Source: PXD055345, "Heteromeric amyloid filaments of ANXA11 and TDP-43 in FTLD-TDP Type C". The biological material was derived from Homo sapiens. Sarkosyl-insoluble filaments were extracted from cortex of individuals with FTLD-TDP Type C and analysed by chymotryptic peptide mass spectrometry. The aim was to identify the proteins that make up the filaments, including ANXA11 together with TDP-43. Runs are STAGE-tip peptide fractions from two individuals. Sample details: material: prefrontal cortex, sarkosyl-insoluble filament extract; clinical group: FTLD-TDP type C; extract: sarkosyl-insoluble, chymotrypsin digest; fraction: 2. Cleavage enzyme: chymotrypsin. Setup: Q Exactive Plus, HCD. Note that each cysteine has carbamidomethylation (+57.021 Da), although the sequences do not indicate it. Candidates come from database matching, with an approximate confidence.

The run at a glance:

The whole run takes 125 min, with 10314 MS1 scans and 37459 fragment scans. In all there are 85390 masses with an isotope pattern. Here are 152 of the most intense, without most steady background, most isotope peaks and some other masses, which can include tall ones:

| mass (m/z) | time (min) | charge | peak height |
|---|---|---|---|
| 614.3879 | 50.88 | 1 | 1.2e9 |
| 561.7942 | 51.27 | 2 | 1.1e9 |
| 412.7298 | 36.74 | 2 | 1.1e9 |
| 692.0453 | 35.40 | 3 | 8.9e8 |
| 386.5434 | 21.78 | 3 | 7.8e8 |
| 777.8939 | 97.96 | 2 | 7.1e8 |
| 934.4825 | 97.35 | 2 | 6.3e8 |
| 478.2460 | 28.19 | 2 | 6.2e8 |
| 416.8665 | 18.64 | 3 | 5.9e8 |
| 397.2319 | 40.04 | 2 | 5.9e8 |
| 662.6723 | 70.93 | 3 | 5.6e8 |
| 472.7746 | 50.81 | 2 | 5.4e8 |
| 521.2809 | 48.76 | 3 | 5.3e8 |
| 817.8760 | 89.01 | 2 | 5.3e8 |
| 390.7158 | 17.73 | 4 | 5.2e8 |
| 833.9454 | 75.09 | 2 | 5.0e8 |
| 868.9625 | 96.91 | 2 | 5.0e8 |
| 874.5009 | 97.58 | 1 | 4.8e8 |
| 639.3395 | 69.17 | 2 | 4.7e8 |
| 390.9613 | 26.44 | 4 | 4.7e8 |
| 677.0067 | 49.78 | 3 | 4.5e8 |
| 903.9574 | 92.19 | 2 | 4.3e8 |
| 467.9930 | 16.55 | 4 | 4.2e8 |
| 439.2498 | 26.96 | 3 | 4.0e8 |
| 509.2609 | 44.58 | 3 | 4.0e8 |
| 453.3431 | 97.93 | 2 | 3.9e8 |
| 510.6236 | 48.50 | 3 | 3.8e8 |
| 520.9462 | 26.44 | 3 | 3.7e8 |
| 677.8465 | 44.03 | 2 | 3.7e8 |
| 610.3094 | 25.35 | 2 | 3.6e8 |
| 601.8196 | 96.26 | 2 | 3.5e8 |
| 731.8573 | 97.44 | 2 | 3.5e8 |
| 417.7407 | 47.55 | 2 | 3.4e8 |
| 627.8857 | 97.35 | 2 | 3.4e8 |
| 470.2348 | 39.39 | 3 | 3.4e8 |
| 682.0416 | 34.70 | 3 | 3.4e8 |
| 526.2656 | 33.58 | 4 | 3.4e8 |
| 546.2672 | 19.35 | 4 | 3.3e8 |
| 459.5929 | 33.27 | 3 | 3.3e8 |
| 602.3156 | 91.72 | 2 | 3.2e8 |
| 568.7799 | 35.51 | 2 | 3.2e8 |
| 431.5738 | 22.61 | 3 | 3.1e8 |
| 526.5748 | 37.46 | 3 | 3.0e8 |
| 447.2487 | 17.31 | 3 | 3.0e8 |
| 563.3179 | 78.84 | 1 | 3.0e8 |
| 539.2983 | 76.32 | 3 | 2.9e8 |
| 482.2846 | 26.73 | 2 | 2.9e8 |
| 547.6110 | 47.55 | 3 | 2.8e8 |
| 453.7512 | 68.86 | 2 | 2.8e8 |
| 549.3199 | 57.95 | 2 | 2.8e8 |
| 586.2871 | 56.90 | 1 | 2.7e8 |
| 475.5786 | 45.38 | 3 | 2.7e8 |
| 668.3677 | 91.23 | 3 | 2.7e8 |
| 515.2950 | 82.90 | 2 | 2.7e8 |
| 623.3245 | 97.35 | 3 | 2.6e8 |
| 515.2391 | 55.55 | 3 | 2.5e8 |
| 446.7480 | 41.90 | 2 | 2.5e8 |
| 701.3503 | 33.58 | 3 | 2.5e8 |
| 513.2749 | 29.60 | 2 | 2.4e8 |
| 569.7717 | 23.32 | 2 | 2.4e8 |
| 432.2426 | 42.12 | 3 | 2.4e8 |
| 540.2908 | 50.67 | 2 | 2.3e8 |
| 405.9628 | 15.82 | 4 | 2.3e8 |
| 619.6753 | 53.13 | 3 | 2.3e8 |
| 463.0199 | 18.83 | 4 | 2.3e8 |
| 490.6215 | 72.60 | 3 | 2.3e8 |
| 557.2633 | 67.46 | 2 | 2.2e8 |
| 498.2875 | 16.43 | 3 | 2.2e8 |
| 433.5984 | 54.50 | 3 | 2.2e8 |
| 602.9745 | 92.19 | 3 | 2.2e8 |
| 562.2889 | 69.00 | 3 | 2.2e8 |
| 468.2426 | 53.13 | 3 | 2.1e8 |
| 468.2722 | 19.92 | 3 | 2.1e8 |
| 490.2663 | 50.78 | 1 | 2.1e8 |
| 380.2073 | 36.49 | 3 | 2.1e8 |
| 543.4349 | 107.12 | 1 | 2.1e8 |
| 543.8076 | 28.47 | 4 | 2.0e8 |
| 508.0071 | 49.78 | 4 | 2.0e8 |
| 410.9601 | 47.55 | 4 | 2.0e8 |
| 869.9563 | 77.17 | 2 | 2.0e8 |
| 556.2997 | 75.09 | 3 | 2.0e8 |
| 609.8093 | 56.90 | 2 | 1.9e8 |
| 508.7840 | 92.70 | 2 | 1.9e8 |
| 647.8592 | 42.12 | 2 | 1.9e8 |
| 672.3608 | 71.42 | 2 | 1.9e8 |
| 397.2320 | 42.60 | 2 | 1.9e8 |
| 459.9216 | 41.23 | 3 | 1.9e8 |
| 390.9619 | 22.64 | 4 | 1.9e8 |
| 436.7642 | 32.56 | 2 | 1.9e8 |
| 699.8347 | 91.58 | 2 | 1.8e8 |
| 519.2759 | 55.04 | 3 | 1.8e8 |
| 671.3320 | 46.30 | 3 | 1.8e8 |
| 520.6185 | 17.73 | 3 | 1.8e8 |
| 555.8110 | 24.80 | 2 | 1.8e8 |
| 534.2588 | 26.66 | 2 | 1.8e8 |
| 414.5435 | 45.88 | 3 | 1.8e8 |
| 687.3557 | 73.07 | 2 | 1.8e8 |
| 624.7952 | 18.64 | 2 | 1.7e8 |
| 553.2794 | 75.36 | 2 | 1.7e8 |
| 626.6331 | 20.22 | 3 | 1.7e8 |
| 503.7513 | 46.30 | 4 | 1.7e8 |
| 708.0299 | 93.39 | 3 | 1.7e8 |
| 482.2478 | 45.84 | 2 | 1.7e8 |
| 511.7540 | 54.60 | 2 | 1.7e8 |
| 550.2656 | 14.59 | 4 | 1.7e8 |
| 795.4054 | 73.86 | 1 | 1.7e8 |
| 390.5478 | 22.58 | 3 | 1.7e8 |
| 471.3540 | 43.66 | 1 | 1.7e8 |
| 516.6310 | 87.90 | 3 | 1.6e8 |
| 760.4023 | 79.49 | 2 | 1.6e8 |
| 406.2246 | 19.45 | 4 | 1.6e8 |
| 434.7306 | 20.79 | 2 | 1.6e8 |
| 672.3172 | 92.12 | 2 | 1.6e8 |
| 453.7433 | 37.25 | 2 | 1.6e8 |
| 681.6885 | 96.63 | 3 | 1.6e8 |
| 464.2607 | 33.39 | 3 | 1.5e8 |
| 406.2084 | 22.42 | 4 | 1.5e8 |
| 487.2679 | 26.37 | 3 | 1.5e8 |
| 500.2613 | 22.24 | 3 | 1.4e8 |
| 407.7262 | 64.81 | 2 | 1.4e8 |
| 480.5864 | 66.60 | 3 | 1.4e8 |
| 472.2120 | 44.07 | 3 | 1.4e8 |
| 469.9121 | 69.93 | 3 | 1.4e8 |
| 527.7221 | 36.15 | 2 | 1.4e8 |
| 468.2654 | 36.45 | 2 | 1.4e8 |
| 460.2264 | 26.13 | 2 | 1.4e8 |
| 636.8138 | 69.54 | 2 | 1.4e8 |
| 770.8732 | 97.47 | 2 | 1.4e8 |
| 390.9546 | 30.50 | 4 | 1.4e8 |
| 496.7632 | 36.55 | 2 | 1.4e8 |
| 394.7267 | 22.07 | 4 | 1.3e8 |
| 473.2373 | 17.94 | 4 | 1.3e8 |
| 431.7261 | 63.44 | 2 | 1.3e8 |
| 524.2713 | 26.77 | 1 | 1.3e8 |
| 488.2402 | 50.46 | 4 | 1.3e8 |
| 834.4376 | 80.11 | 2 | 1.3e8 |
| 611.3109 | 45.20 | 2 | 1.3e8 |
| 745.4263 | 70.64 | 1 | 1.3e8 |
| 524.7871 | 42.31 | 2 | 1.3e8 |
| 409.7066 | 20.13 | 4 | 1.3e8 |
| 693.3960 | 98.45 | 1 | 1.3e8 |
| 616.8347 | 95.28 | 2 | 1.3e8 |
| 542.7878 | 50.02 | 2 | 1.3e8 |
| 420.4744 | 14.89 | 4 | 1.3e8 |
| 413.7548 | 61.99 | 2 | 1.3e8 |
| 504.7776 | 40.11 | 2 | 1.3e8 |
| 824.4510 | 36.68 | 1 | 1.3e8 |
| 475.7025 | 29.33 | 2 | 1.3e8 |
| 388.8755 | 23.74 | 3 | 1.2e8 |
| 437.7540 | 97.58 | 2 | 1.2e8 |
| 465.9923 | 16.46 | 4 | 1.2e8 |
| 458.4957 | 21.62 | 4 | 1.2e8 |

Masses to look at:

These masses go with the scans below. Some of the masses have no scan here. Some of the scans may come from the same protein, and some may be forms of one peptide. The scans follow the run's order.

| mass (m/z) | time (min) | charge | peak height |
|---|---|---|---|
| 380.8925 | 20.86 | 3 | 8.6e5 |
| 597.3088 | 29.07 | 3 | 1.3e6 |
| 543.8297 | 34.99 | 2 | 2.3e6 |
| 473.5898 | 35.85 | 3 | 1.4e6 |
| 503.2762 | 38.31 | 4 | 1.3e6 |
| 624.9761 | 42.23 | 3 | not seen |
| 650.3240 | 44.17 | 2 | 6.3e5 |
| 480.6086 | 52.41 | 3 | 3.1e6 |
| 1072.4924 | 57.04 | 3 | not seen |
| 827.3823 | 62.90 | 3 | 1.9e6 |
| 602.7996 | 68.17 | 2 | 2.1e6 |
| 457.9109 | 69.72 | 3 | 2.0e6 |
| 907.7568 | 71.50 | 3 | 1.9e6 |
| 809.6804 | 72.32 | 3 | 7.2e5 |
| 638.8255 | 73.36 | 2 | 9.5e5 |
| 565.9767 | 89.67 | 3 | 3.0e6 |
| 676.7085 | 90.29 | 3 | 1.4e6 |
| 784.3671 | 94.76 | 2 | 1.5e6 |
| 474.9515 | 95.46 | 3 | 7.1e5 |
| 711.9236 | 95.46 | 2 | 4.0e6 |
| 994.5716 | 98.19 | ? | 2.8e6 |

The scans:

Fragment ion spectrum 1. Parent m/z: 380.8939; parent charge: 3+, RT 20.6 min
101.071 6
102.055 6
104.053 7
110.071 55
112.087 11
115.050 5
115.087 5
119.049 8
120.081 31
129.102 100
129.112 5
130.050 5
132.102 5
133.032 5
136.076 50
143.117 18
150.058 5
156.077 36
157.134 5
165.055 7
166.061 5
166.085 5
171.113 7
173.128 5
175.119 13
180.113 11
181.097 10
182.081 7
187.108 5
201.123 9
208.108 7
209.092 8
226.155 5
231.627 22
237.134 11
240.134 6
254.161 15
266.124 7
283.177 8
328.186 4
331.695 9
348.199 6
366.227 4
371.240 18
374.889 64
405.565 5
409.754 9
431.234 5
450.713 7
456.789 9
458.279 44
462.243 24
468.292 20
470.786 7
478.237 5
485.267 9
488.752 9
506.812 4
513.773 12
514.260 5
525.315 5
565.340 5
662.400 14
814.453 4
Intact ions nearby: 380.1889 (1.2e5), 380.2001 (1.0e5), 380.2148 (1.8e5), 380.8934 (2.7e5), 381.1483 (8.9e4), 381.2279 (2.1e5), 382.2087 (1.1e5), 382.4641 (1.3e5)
Putative peptide: QPPRPPPPVR, 0.99
Ion assignments: {"p-H2O+++": 374.889, "y8++": 458.279, "b4-NH3+": 462.243, "b4-NH3++": 231.627, "y4+": 468.292, "y3+": 371.240, "y6+": 662.400, "y1+": 175.119, "Imm-R-NH3": 112.087, "y7++": 409.754, "b2-NH3+": 209.092, "y5++": 283.177, "b2-H2O+": 208.108, "a1+": 101.071, "Imm-R": 129.112, "b6-H2O++": 328.186, "y9++": 506.812}

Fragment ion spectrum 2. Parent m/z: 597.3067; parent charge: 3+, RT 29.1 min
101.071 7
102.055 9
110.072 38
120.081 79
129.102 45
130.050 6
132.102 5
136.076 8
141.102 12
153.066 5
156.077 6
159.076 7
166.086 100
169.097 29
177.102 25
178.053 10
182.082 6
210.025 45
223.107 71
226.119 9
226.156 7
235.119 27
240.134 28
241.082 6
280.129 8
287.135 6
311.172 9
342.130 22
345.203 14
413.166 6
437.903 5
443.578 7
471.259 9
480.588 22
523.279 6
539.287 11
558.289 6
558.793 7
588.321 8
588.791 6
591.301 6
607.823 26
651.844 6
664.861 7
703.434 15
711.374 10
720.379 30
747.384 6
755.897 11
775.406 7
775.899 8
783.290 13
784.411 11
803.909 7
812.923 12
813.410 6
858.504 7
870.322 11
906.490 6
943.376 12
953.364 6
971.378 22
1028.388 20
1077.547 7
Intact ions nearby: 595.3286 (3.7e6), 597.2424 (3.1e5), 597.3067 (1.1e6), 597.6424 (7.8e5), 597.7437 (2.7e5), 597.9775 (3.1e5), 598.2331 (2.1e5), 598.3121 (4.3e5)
Putative peptide: HPKPQQQRDVPQAGGF, 0.99
Ion assignments: {"y1+": 166.086, "Imm-F": 120.081, "y2+": 223.107, "Imm-H": 110.072, "b12++": 720.379, "b2+": 235.119, "b10++": 607.823, "b3-H2O+": 345.203, "b15++": 812.923, "b14++": 784.411, "b13++": 755.897, "b12-H2O++": 711.374, "PQ internal": 226.119, "y3+": 280.129, "b14-NH3++": 775.899, "b5+": 588.321, "b15-H2O++": 803.909, "b14-H2O++": 775.406, "Imm-Q": 101.071, "PK internal": 226.156, "b9++ isotope": 558.793, "b9++": 558.289, "b13-NH3++": 747.384, "p-H2O+++": 591.301}

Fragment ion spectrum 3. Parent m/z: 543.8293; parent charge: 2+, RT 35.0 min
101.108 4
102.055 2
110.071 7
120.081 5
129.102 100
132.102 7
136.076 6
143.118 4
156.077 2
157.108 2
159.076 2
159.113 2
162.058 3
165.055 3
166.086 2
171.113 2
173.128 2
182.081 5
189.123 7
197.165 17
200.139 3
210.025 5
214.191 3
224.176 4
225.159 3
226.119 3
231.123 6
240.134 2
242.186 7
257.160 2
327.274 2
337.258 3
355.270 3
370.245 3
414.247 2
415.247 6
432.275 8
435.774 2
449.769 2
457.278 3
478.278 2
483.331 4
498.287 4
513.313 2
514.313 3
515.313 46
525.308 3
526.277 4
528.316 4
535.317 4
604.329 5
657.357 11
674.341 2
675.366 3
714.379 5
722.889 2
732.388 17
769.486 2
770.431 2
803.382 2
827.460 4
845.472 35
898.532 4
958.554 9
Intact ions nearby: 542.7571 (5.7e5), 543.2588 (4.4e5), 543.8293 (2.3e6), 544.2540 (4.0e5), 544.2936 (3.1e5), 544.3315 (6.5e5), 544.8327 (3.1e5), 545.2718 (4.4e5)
Putative peptide: KILGAKSAEGL, 0.99
Ion assignments: {"y9+": 845.472, "y8+": 732.388, "y7-H2O+": 657.357, "y10+": 958.554, "b2+": 242.186, "y1+": 132.102, "y2+": 189.123, "y8-H2O+": 714.379, "y6+": 604.329, "b2-H2O+": 224.176, "p-NH3++": 535.317, "a1+": 101.108, "y9-H2O+": 827.460, "b9+": 898.532, "b5+": 483.331, "b3+": 355.270, "y7+": 675.366, "a2+": 214.191, "b3-H2O+": 337.258, "b2-NH3+": 225.159, "LGAK internal": 370.245, "Imm-E": 102.055, "y2-H2O+": 171.113, "a3+": 327.274, "b9++": 449.769, "b10++": 478.278, "GAK internal": 257.160, "b8+": 769.486}

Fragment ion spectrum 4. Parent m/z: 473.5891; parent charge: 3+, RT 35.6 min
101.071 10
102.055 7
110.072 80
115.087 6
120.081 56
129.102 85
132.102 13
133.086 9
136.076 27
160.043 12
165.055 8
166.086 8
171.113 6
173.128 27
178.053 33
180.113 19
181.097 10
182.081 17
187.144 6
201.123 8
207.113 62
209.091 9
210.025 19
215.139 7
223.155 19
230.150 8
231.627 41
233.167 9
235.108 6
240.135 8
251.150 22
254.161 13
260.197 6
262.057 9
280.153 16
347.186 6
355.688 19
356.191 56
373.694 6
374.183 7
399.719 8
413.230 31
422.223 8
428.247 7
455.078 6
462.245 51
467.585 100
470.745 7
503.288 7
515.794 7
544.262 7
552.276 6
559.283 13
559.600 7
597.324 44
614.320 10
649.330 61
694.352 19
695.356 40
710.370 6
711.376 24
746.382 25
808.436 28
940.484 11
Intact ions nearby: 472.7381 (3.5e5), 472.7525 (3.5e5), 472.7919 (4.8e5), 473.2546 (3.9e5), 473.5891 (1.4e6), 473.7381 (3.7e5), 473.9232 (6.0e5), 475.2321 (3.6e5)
Relative to scan 1, the neutral mass is about 278.09 Da heavier. Moved by the same mass, divided by the ion's charge: scan 1's y3+ to 649.330 (y5+ here), y4+ to 746.382 (y6+ here), y5++ to 422.223 (y7++ here), y6+ to 940.484 (y8+ here), y8++ to 597.324 (y10++ here).
Putative peptide: QPPRPPPPVRDY, 0.99
Ion assignments: {"p-H2O+++": 467.585, "y5+": 649.330, "b4-NH3+": 462.245, "y10++": 597.324, "b4-NH3++": 231.627, "Imm-Y": 136.076, "y6+": 746.382, "y1+": 182.081, "b5-NH3++": 280.153, "y8+": 940.484, "a1+": 101.071, "b2-NH3+": 209.091, "y7++": 422.223, "y8++": 470.745, "y4+": 552.276, "y6++": 373.694}

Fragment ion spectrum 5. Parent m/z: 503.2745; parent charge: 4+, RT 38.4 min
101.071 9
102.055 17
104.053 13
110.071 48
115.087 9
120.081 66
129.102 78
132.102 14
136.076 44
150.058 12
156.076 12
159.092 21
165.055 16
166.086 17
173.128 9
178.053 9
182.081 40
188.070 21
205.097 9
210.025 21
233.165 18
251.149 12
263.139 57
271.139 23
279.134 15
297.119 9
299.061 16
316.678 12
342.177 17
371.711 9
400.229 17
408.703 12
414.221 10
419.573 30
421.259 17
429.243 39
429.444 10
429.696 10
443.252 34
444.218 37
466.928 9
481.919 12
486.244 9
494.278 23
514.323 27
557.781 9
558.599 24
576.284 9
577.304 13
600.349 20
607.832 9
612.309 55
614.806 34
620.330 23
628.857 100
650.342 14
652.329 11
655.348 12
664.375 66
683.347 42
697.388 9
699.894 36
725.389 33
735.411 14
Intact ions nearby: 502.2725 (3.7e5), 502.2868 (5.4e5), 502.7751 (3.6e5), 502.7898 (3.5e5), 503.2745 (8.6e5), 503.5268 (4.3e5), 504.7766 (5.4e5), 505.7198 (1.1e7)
Putative peptide: ERSAPAAAGGDKEAAARRLL, 0.90
Ion assignments: {"y12++": 628.857, "y13++": 664.375, "b6+": 612.309, "b7+": 683.347, "b4+": 444.218, "y14++": 699.894, "y13+++": 443.252, "y12+++": 419.573, "y9++": 514.323, "b5++": 271.139, "y11++": 600.349, "b7++": 342.177, "a1+": 102.055, "y15++": 735.411, "y1+": 132.102, "a7+": 655.348, "y14+++": 466.928}

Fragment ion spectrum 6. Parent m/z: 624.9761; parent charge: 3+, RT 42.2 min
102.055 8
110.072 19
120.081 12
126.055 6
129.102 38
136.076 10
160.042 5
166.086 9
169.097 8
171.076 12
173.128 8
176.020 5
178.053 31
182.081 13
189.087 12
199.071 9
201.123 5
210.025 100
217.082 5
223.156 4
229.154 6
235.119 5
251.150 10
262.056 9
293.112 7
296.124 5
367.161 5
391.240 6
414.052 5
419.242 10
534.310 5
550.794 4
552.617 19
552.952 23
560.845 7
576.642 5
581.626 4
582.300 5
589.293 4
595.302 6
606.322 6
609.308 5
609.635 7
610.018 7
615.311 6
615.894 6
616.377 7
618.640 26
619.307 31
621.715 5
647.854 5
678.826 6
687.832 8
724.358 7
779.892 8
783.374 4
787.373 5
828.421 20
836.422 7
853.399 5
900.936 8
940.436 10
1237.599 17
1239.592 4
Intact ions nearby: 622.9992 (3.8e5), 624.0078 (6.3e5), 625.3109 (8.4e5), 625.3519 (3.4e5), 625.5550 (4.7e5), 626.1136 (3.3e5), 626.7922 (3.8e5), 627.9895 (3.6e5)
Putative peptide: ESPALHPSISEEERKY isolated at M+1, 0.99
Ion assignments: {"y10++": 619.307, "p-H2O+++": 618.640, "y14+++ isotope": 552.952, "y14++": 828.421, "y14+++": 552.617, "Imm-H": 110.072, "y10+": 1237.599, "y1+": 182.081, "a2+": 189.087, "Imm-Y": 136.076, "y7+": 940.436, "b2-H2O+": 199.071, "y11++": 687.832, "a1+": 102.055, "y13++": 779.892, "y5+": 724.358, "y11-H2O++": 678.826, "b3-H2O+": 296.124, "b2+": 217.082, "y6+": 853.399, "b4-H2O+": 367.161, "y15+++": 581.626}

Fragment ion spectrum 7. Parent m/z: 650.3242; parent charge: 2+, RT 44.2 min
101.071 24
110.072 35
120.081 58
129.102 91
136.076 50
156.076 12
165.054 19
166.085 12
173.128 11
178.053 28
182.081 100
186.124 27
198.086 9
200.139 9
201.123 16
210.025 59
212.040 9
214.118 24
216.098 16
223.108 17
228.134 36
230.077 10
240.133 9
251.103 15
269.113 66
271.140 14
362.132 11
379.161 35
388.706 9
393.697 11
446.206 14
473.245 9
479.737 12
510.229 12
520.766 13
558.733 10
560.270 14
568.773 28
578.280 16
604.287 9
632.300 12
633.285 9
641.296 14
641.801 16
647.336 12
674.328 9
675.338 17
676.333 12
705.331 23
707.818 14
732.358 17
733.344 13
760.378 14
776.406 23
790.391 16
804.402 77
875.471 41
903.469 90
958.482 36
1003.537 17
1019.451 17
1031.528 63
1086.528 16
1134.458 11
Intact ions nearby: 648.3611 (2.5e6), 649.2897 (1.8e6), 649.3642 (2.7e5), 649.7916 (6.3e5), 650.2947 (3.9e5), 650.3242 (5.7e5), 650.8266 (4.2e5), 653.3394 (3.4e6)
Putative peptide: TTNRMTVVQSY, 0.99
Ion assignments: {"y1+": 182.081, "b8+": 903.469, "b7+": 804.402, "y2+": 269.113, "b9+": 1031.528, "Imm-Y": 136.076, "a8+": 875.471, "y3-H2O+": 379.161, "Imm-Q": 101.071, "b6+": 705.331, "a7+": 776.406, "a9+": 1003.537, "y5-NH3+": 578.280, "y2-H2O+": 251.103, "b7-H2O++": 393.697, "b5+": 604.287, "b4+": 473.245}

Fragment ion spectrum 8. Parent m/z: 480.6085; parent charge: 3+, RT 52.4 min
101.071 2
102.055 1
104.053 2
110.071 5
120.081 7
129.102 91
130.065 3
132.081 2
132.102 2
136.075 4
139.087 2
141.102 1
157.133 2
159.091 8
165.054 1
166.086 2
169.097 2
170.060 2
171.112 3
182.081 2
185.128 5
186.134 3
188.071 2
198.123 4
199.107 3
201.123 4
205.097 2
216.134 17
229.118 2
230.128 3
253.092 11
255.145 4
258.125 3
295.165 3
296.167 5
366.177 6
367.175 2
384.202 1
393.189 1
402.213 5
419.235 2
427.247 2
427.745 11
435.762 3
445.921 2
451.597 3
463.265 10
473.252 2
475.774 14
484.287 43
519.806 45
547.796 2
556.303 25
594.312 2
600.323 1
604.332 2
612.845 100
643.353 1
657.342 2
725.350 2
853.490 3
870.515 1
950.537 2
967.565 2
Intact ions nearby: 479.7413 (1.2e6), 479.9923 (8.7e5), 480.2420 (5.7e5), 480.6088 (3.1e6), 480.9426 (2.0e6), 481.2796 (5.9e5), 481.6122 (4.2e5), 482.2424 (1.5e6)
Putative peptide: SKWAPPLERSRL, 0.90
Ion assignments: {"y10++": 612.845, "y9++": 519.806, "y8++": 484.287, "b2+": 216.134, "y8-NH3++": 475.774, "Imm-W": 159.091, "b3+": 402.213, "b2-H2O+": 198.123, "b2-NH3+": 199.107, "WA-CO internal": 230.128, "y7++": 435.762, "WA internal": 258.125, "y7-NH3+": 853.490, "y11+++": 451.597, "b4+": 473.252, "y8-NH3+": 950.537, "y10-NH3++": 604.332, "y1+": 132.102, "AP internal": 169.097, "y7-NH3++": 427.247, "y8+": 967.565, "y5-NH3+": 643.353, "y7+": 870.515, "Imm-E": 102.055, "b3-H2O+": 384.202, "AP-CO internal": 141.102}

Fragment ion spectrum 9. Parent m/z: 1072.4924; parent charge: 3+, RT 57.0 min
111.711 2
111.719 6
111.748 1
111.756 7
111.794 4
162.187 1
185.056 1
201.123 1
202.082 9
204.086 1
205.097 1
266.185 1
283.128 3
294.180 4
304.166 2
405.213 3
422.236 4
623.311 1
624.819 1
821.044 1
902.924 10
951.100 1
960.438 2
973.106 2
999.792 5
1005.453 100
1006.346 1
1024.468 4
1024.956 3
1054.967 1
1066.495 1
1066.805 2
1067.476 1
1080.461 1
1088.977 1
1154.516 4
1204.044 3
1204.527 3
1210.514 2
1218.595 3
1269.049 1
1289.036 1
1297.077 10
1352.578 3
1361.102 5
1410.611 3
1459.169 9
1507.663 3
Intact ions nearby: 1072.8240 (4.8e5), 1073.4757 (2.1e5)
Putative peptide: SNPPVQGEVMEGADNQGAGEQGRPVRQNMY, 0.90
Ion assignments: {"y24++": 1297.077, "y16++": 902.924, "b2+": 202.082, "y27++": 1459.169, "y25++": 1361.102, "y21++": 1154.516, "PPV internal": 294.180, "y19++": 1024.468, "PPVQ internal": 422.236, "y22++": 1204.044, "y25-NH3++": 1352.578, "b15-H2O+": 1507.663, "y27+++": 973.106, "y17++": 960.438, "p-NH3+++": 1066.805, "y20++": 1088.977, "y10++": 624.819, "b2-NH3+": 185.056, "p-H2O+++": 1066.495, "b6+": 623.311}

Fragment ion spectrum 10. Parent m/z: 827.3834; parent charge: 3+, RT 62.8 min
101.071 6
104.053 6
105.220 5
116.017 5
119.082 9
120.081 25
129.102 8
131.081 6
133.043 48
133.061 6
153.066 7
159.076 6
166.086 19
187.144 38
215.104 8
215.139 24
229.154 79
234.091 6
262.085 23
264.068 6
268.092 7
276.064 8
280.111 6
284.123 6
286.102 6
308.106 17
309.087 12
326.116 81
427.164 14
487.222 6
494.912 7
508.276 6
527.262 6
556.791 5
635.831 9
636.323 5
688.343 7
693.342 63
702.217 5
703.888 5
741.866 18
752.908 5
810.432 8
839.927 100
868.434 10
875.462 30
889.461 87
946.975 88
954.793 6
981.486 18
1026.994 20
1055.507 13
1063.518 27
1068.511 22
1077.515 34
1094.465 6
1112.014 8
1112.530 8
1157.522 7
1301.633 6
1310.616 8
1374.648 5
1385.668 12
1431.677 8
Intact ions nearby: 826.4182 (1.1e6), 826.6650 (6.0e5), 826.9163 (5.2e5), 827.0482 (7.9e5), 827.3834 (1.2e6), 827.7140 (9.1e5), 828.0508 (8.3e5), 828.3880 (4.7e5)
Putative peptide: SADGRPVTTQTRDPPVVDCTCF isolated at M+1, 0.99
Ion assignments: {"b16++": 839.927, "b18++": 946.975, "b17++": 889.461, "y2+": 326.116, "b13++": 693.342, "Imm-C(cam)": 133.043, "b20++": 1077.515, "Imm-F": 120.081, "CT internal": 262.085, "b20-H2O++": 1068.511, "b19++": 1026.994, "y1+": 166.086, "b14++": 741.866, "y2-H2O+": 308.106, "y3+": 427.164, "b13+": 1385.668, "b12++": 635.831, "DC internal": 276.064, "VD internal": 215.104, "b21++": 1157.522, "Imm-Q": 101.071, "PPVVD internal": 508.276, "b5+": 487.222, "a2+": 131.081, "b2+": 159.076, "y9+": 1094.465, "CT-CO internal": 234.091, "y5+": 702.217}

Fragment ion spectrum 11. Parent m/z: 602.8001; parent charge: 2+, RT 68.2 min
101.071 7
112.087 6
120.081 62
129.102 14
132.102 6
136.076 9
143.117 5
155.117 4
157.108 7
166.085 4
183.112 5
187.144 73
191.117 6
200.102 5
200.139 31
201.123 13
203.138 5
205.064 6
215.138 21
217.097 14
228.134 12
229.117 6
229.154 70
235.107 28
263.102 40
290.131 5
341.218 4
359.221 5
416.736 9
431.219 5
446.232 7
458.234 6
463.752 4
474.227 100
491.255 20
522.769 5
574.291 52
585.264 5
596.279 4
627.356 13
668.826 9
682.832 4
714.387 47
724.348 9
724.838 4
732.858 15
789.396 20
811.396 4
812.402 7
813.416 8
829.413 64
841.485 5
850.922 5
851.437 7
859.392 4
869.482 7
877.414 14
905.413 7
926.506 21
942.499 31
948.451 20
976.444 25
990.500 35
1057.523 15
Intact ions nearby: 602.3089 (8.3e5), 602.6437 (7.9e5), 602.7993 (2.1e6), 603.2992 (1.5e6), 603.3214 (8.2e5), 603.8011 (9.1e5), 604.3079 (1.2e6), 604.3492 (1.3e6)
Putative peptide: FDIDSGRNAPL, 0.99
Ion assignments: {"y2+": 229.154, "y8+": 829.413, "Imm-F": 120.081, "y7+": 714.387, "b2+": 263.102, "y9+": 942.499, "a2+": 235.107, "b9+": 976.444, "a9+": 948.451, "y10+": 1057.523, "a8+": 877.414, "y6+": 627.356, "b8+": 905.413, "y1+": 132.102, "Imm-R-NH3": 112.087, "y8-H2O+": 811.396}

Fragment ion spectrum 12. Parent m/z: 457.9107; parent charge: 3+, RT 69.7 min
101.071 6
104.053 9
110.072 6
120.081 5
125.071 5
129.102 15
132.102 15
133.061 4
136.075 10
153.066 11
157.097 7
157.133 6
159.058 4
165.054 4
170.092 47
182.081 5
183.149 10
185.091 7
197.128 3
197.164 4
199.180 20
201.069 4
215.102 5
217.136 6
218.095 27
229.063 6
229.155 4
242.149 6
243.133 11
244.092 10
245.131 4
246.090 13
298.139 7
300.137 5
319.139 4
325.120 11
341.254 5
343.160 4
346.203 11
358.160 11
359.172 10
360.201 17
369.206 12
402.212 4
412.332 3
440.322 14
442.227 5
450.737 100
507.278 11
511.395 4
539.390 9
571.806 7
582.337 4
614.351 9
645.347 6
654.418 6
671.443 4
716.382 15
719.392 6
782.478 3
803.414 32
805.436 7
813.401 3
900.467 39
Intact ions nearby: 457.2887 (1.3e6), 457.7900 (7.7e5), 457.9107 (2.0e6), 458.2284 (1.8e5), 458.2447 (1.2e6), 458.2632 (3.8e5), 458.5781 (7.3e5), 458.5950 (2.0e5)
Putative peptide: NMLIPSAARVHY, 0.99
Ion assignments: {"y8++": 450.737, "y8+": 900.467, "y7+": 803.414, "a2+": 218.095, "y6+": 716.382, "b2+": 246.090, "y9++": 507.278, "Imm-Y": 136.075, "b3+": 359.172, "Imm-M": 104.053, "PS-CO internal": 157.097, "PS internal": 185.091, "b2-NH3+": 229.063, "Imm-H": 110.072, "ML-CO internal": 217.136, "y5+": 645.347, "y1+": 182.081, "y8-NH3++": 442.227, "ML internal": 245.131, "y2+": 319.139, "y7++": 402.212, "PSAARV internal": 582.337}
Apparently also in the isolation window: KVLVVDQL, charge 2, m/z 457.29; its peaks: y1+ 132.102, b3+ 341.254, b4+ 440.322, b5+ 539.390, b6+ 654.418, b7+ 782.478

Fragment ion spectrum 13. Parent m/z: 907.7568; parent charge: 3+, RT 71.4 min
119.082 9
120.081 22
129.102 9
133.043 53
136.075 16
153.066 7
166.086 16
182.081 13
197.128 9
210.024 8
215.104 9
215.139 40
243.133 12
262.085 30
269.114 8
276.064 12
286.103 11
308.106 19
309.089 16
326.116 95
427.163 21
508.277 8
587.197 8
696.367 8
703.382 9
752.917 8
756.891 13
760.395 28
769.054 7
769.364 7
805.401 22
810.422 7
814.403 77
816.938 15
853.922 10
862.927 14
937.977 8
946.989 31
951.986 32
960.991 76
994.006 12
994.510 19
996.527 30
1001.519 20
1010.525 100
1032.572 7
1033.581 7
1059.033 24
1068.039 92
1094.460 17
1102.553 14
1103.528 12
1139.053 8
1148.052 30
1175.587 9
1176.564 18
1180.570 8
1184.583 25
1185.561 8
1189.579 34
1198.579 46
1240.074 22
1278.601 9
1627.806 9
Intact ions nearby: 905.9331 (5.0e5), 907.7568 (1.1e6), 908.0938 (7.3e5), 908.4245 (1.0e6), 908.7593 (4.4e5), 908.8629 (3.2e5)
Putative peptide: ELSADGRPVTTQTRDPPVVDCTCF, 0.90
Ion assignments: {"b19++": 1010.525, "y2+": 326.116, "b20++": 1068.039, "b15++": 814.403, "b18++": 960.991, "Imm-C(cam)": 133.043, "b22++": 1198.579, "a2+": 215.139, "b22-H2O++": 1189.579, "b18-H2O++": 951.986, "b21++": 1148.052, "CT internal": 262.085, "b20-H2O++": 1059.033, "y22++": 1240.074, "b15-H2O++": 805.401, "Imm-F": 120.081, "y3+": 427.163, "b19-H2O++": 1001.519, "y2-H2O+": 308.106, "y9+": 1094.460, "y1+": 166.086, "b16++": 862.927, "b14++": 756.891, "b2+": 243.133, "y19++": 1103.528, "DC internal": 276.064, "b16-H2O++": 853.922, "PV internal": 197.128, "b23++": 1278.601, "VD internal": 215.104, "b15+": 1627.806, "PPVVD internal": 508.277, "b21-H2O++": 1139.053, "y4+": 587.197}

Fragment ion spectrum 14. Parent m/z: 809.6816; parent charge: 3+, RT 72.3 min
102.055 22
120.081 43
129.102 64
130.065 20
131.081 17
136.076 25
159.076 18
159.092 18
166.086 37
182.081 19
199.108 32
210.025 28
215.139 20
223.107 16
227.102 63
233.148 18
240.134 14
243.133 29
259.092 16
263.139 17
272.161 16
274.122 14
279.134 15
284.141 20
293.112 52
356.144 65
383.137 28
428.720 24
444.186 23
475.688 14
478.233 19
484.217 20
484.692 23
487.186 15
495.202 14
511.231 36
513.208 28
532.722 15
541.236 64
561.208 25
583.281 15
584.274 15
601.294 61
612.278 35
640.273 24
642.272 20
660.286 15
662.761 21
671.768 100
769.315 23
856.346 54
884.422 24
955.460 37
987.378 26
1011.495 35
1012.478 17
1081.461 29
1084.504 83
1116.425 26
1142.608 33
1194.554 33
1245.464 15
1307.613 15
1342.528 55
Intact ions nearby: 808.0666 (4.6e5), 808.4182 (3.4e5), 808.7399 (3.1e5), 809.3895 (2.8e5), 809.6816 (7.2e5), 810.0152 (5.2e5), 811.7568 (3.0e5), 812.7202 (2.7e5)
Putative peptide: ASGEKQPWAEPEEMSEEKCGF isolated at M+1, 0.99
Ion assignments: {"y11++": 671.768, "b10+": 1084.504, "EPE internal": 356.144, "EP internal": 227.102, "b6+": 601.294, "y11+": 1342.528, "y7+": 856.346, "Imm-F": 120.081, "b9+": 955.460, "y1+": 166.086, "y4+": 511.231, "EP-CO internal": 199.108, "y3+": 383.137, "y9+": 1116.425, "y8+": 987.378, "b8+": 884.422, "y5+": 640.273, "y6+": 769.315, "Imm-E": 102.055, "y11-H2O++": 662.761, "PW internal": 284.141, "PWAE internal": 484.217, "b9++": 478.233, "Imm-W": 159.092, "b2+": 159.076, "a2+": 131.081, "EE internal": 259.092, "y2+": 223.107, "b6-H2O+": 583.281, "y10+": 1245.464, "b6-NH3+": 584.274, "PEEM internal": 487.186}

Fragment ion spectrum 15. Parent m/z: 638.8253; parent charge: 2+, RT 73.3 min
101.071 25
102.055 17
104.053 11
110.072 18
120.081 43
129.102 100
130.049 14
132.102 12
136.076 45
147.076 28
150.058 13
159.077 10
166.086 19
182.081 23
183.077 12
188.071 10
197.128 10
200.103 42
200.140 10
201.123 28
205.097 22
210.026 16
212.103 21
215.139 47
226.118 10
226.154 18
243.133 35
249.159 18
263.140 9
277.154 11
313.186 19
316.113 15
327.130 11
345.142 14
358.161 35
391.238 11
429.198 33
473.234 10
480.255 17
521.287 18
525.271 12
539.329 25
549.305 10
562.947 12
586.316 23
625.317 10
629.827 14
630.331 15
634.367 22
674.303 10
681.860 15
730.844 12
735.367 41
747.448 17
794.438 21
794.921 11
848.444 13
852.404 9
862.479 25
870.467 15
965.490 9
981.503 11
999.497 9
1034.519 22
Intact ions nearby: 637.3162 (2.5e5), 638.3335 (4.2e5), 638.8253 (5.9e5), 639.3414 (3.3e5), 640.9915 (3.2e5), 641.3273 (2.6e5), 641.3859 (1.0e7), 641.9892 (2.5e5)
Putative peptide: IEDAIGESAKLM, 0.99
Ion assignments: {"a2+": 215.139, "y7+": 735.367, "b3+": 358.161, "b2+": 243.133, "b4+": 429.198, "y10+": 1034.519, "Imm-E": 102.055, "p-H2O++ isotope": 630.331, "EDA internal": 316.113, "p-H2O++": 629.827, "GESA internal": 345.142, "y1+": 150.058, "y8+": 848.444, "y3+": 391.238, "Imm-M": 104.053, "y5+": 549.305, "y2+": 263.140}

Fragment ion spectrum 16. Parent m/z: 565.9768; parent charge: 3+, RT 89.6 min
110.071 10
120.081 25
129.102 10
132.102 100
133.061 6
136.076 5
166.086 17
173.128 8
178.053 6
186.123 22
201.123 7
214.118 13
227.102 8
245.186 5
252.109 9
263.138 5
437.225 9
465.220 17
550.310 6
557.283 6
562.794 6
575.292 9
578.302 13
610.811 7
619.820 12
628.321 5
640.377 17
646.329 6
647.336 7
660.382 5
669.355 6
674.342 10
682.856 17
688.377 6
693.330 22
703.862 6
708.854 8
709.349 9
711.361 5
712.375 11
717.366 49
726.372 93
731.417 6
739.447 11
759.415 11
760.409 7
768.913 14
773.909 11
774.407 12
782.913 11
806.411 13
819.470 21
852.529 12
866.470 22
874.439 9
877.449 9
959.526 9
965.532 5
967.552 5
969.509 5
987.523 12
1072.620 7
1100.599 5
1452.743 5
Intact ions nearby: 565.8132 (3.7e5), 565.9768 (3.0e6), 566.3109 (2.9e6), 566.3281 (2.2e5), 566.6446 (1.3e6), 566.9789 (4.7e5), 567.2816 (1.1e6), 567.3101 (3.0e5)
Putative peptide: NVNHLDIAPRYASIL, 0.99
Ion assignments: {"y1+": 132.102, "b13++": 726.372, "b13-H2O++": 717.366, "a2+": 186.123, "b6+": 693.330, "y7+": 819.470, "b4+": 465.220, "b12++": 682.856, "b5+": 578.302, "b7+": 806.411, "b2+": 214.118, "b14-H2O++ isotope": 774.407, "b14++": 782.913, "b14-H2O++": 773.909, "Imm-H": 110.071, "b12-NH3++": 674.342, "a4+": 437.225, "b8+": 877.449, "PRYAS internal": 575.292, "NH internal": 252.109, "SI-CO internal": 173.128, "SI internal": 201.123, "b11++": 647.336, "PRYASI internal": 688.377, "a5+": 550.310, "y2+": 245.186, "Imm-Y": 136.076, "y10-H2O+": 1100.599}

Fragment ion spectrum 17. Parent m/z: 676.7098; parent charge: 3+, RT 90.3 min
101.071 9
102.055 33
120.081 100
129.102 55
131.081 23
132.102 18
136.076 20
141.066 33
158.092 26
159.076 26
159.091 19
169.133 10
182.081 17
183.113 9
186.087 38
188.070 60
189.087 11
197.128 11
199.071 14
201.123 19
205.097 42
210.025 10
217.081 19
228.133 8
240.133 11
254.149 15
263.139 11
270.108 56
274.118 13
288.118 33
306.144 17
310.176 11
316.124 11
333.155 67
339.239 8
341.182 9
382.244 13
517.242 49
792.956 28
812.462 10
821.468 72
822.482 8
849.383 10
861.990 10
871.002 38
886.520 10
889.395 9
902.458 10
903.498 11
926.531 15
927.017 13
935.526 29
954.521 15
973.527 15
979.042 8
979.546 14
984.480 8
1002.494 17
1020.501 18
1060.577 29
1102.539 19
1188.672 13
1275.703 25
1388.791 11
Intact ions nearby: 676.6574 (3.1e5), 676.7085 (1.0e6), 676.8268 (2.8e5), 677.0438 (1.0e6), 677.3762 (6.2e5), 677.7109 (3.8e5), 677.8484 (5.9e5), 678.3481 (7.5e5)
Putative peptide: ASEVGPVLSKSSPRLITTW, 0.99
Ion assignments: {"y15++": 821.468, "b3-H2O+": 270.108, "y1+": 205.097, "y16++": 871.002, "Imm-E": 102.055, "b3+": 288.118, "b2-H2O+": 141.066, "y9+": 1060.577, "y17++": 935.526, "y14++": 792.956, "b2+": 159.076, "y11+": 1275.703, "a2+": 131.081, "Imm-W": 159.091, "LS internal": 201.123, "SE internal": 217.081, "y2+": 306.144, "VGP internal": 254.149, "SE-H2O internal": 199.071, "y18++ isotope": 979.546, "y17-NH3++": 927.017, "y10+": 1188.672, "SE-CO internal": 189.087, "y12+": 1388.791, "PV internal": 197.128, "PV-CO internal": 169.133, "y7+": 886.520, "y15-H2O++": 812.462, "b17++": 861.990, "LS-H2O internal": 183.113, "y18++": 979.042}

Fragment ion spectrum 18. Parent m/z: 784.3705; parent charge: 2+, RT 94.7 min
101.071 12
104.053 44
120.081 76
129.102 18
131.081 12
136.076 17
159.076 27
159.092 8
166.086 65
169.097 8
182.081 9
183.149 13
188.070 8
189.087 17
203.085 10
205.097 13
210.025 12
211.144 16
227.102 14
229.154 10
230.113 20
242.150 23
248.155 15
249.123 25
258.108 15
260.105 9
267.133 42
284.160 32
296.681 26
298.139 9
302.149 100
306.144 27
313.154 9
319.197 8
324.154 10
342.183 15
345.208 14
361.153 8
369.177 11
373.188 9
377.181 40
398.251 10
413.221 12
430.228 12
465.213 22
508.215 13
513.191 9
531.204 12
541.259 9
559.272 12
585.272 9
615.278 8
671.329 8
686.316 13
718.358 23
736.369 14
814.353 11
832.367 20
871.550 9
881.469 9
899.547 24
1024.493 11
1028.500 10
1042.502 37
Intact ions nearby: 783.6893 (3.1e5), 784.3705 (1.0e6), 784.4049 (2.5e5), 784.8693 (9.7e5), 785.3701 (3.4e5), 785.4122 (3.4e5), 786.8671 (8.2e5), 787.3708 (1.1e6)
Putative peptide: TSIQETGDPLMAGTF, 0.99
Ion assignments: {"Imm-F": 120.081, "y1+": 166.086, "Imm-M": 104.053, "y2+": 267.133, "y4-H2O+": 377.181, "b10+": 1042.502, "b3-H2O+": 284.160, "y3-H2O+": 306.144, "TG internal": 159.076, "y2-H2O+": 249.123, "IQ internal": 242.150, "y7-H2O+": 718.358, "AGT internal": 230.113, "b8+": 832.367, "b2+": 189.087, "PL internal": 211.144, "QE internal": 258.108, "PLM internal": 342.183, "y7+": 736.369, "PL-CO internal": 183.149, "Imm-Q": 101.071, "b4+": 430.228, "b5+": 559.272, "TG-CO internal": 131.081, "PLMA internal": 413.221, "b10-H2O+": 1024.493, "b8-H2O+": 814.353, "y3+": 324.154, "MA internal": 203.085, "LMAG internal": 373.188, "b5-H2O+": 541.259, "MAG internal": 260.105, "MAGT internal": 361.153}

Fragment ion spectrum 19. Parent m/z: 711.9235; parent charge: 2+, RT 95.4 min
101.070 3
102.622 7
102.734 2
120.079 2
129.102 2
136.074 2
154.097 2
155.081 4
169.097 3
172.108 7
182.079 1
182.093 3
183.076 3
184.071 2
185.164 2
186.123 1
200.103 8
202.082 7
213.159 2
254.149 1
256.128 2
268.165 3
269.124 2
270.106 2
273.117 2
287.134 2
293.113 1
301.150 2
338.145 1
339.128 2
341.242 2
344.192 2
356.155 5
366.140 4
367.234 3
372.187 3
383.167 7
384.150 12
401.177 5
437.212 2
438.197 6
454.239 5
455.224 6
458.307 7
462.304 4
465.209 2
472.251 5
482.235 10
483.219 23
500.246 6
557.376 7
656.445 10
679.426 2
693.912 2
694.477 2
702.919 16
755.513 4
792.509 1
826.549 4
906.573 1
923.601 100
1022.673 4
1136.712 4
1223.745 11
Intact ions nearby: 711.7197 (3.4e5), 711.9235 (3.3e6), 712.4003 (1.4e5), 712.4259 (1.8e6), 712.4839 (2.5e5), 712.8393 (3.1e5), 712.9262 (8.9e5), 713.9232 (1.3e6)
Putative peptide: QASNVPAVVVGRLL, 0.99
Ion assignments: {"y9+": 923.601, "b5-NH3+": 483.219, "p-H2O++": 702.919, "b4-NH3+": 384.150, "y12+": 1223.745, "b5-H2O+": 482.235, "y6+": 656.445, "b2+": 200.103, "y5+": 557.376, "SN internal": 202.082, "y4+": 458.307, "b4-H2O+": 383.167, "a2+": 172.108, "b5+": 500.246, "b4+": 401.177, "a5+": 472.251, "y8+": 826.549, "y10+": 1022.673, "y11+": 1136.712, "y7+": 755.513, "y9++": 462.304, "b2-H2O+": 182.093, "ASNV internal": 372.187, "a1+": 101.070, "VPAV internal": 367.234, "PA internal": 169.097, "VPA internal": 268.165, "b2-NH3+": 183.076, "b3+": 287.134, "b3-NH3+": 270.106, "ASN internal": 273.117, "SNV internal": 301.150, "b3-H2O+": 269.124, "SN-H2O internal": 184.071, "y9-NH3+": 906.573}

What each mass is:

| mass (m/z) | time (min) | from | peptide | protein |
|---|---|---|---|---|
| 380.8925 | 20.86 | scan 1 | QPPRPPPPVR | SLC17A7 |
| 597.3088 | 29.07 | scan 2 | HPKPQQQRDVPQAGGF | ATP2B3 |
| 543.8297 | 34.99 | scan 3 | KILGAKSAEGL | MPDU1 |
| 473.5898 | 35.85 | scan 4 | QPPRPPPPVRDY | SLC17A7 |
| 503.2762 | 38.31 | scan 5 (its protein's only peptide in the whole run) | ERSAPAAAGGDKEAAARRLL | PPP1R9B (rests on one peptide) |
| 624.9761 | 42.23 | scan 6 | ESPALHPSISEEERKY isolated at M+1 | SLC17A7 |
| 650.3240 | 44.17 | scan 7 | TTNRMTVVQSY | ATP2B3 |
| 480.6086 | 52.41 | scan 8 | SKWAPPLERSRL | SLC17A7 (or a close relative) |
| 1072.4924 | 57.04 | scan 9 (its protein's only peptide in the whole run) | SNPPVQGEVMEGADNQGAGEQGRPVRQNMY | YBX1 (rests on one peptide) |
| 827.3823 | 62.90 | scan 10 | SADGRPVTTQTRDPPVVDCTCF isolated at M+1 | SLC17A7 |
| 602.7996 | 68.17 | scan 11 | FDIDSGRNAPL | ATP2B3 (or a close relative) |
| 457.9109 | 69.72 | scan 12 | NMLIPSAARVHY | SLC17A7 (or a close relative) |
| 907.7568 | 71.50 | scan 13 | ELSADGRPVTTQTRDPPVVDCTCF | SLC17A7 |
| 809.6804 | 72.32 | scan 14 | ASGEKQPWAEPEEMSEEKCGF isolated at M+1 | SLC17A7 |
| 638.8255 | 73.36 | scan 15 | IEDAIGESAKLM | SLC17A7 |
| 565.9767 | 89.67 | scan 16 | NVNHLDIAPRYASIL | SLC17A7 (or a close relative) |
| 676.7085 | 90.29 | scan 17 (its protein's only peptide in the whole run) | ASEVGPVLSKSSPRLITTW | TMEM19 (rests on one peptide) |
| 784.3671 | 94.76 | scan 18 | TSIQETGDPLMAGTF | MPDU1 |
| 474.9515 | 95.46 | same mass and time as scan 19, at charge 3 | QASNVPAVVVGRLL | MPDU1 |
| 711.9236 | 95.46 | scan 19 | QASNVPAVVVGRLL | MPDU1 |
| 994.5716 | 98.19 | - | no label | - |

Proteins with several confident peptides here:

- Scans 1, 4, 6, 8, 10, 12, 13, 14, 15 and 16: 10 peptides of Vesicular glutamate transporter 1 (SLC17A7, Q9P2U7). These scans cover residues 34-57, 158-169, 195-206, 258-285, 423-437, 490-510 and 549-560 of its 560 residues. 3 of the peptides could also come from a close relative.
- Scans 2, 7 and 11: 3 peptides of Plasma membrane calcium-transporting ATPase 3 (ATP2B3, Q16720). These scans cover residues 12-27, 479-489 and 951-961 of its 1220 residues. 1 of the peptides could also come from a close relative.
- Scans 3, 18 and 19: 3 peptides of Mannose-P-dolichol utilization defect 1 protein (MPDU1, O75352). These scans cover residues 64-74, 158-171 and 203-217 of its 247 residues.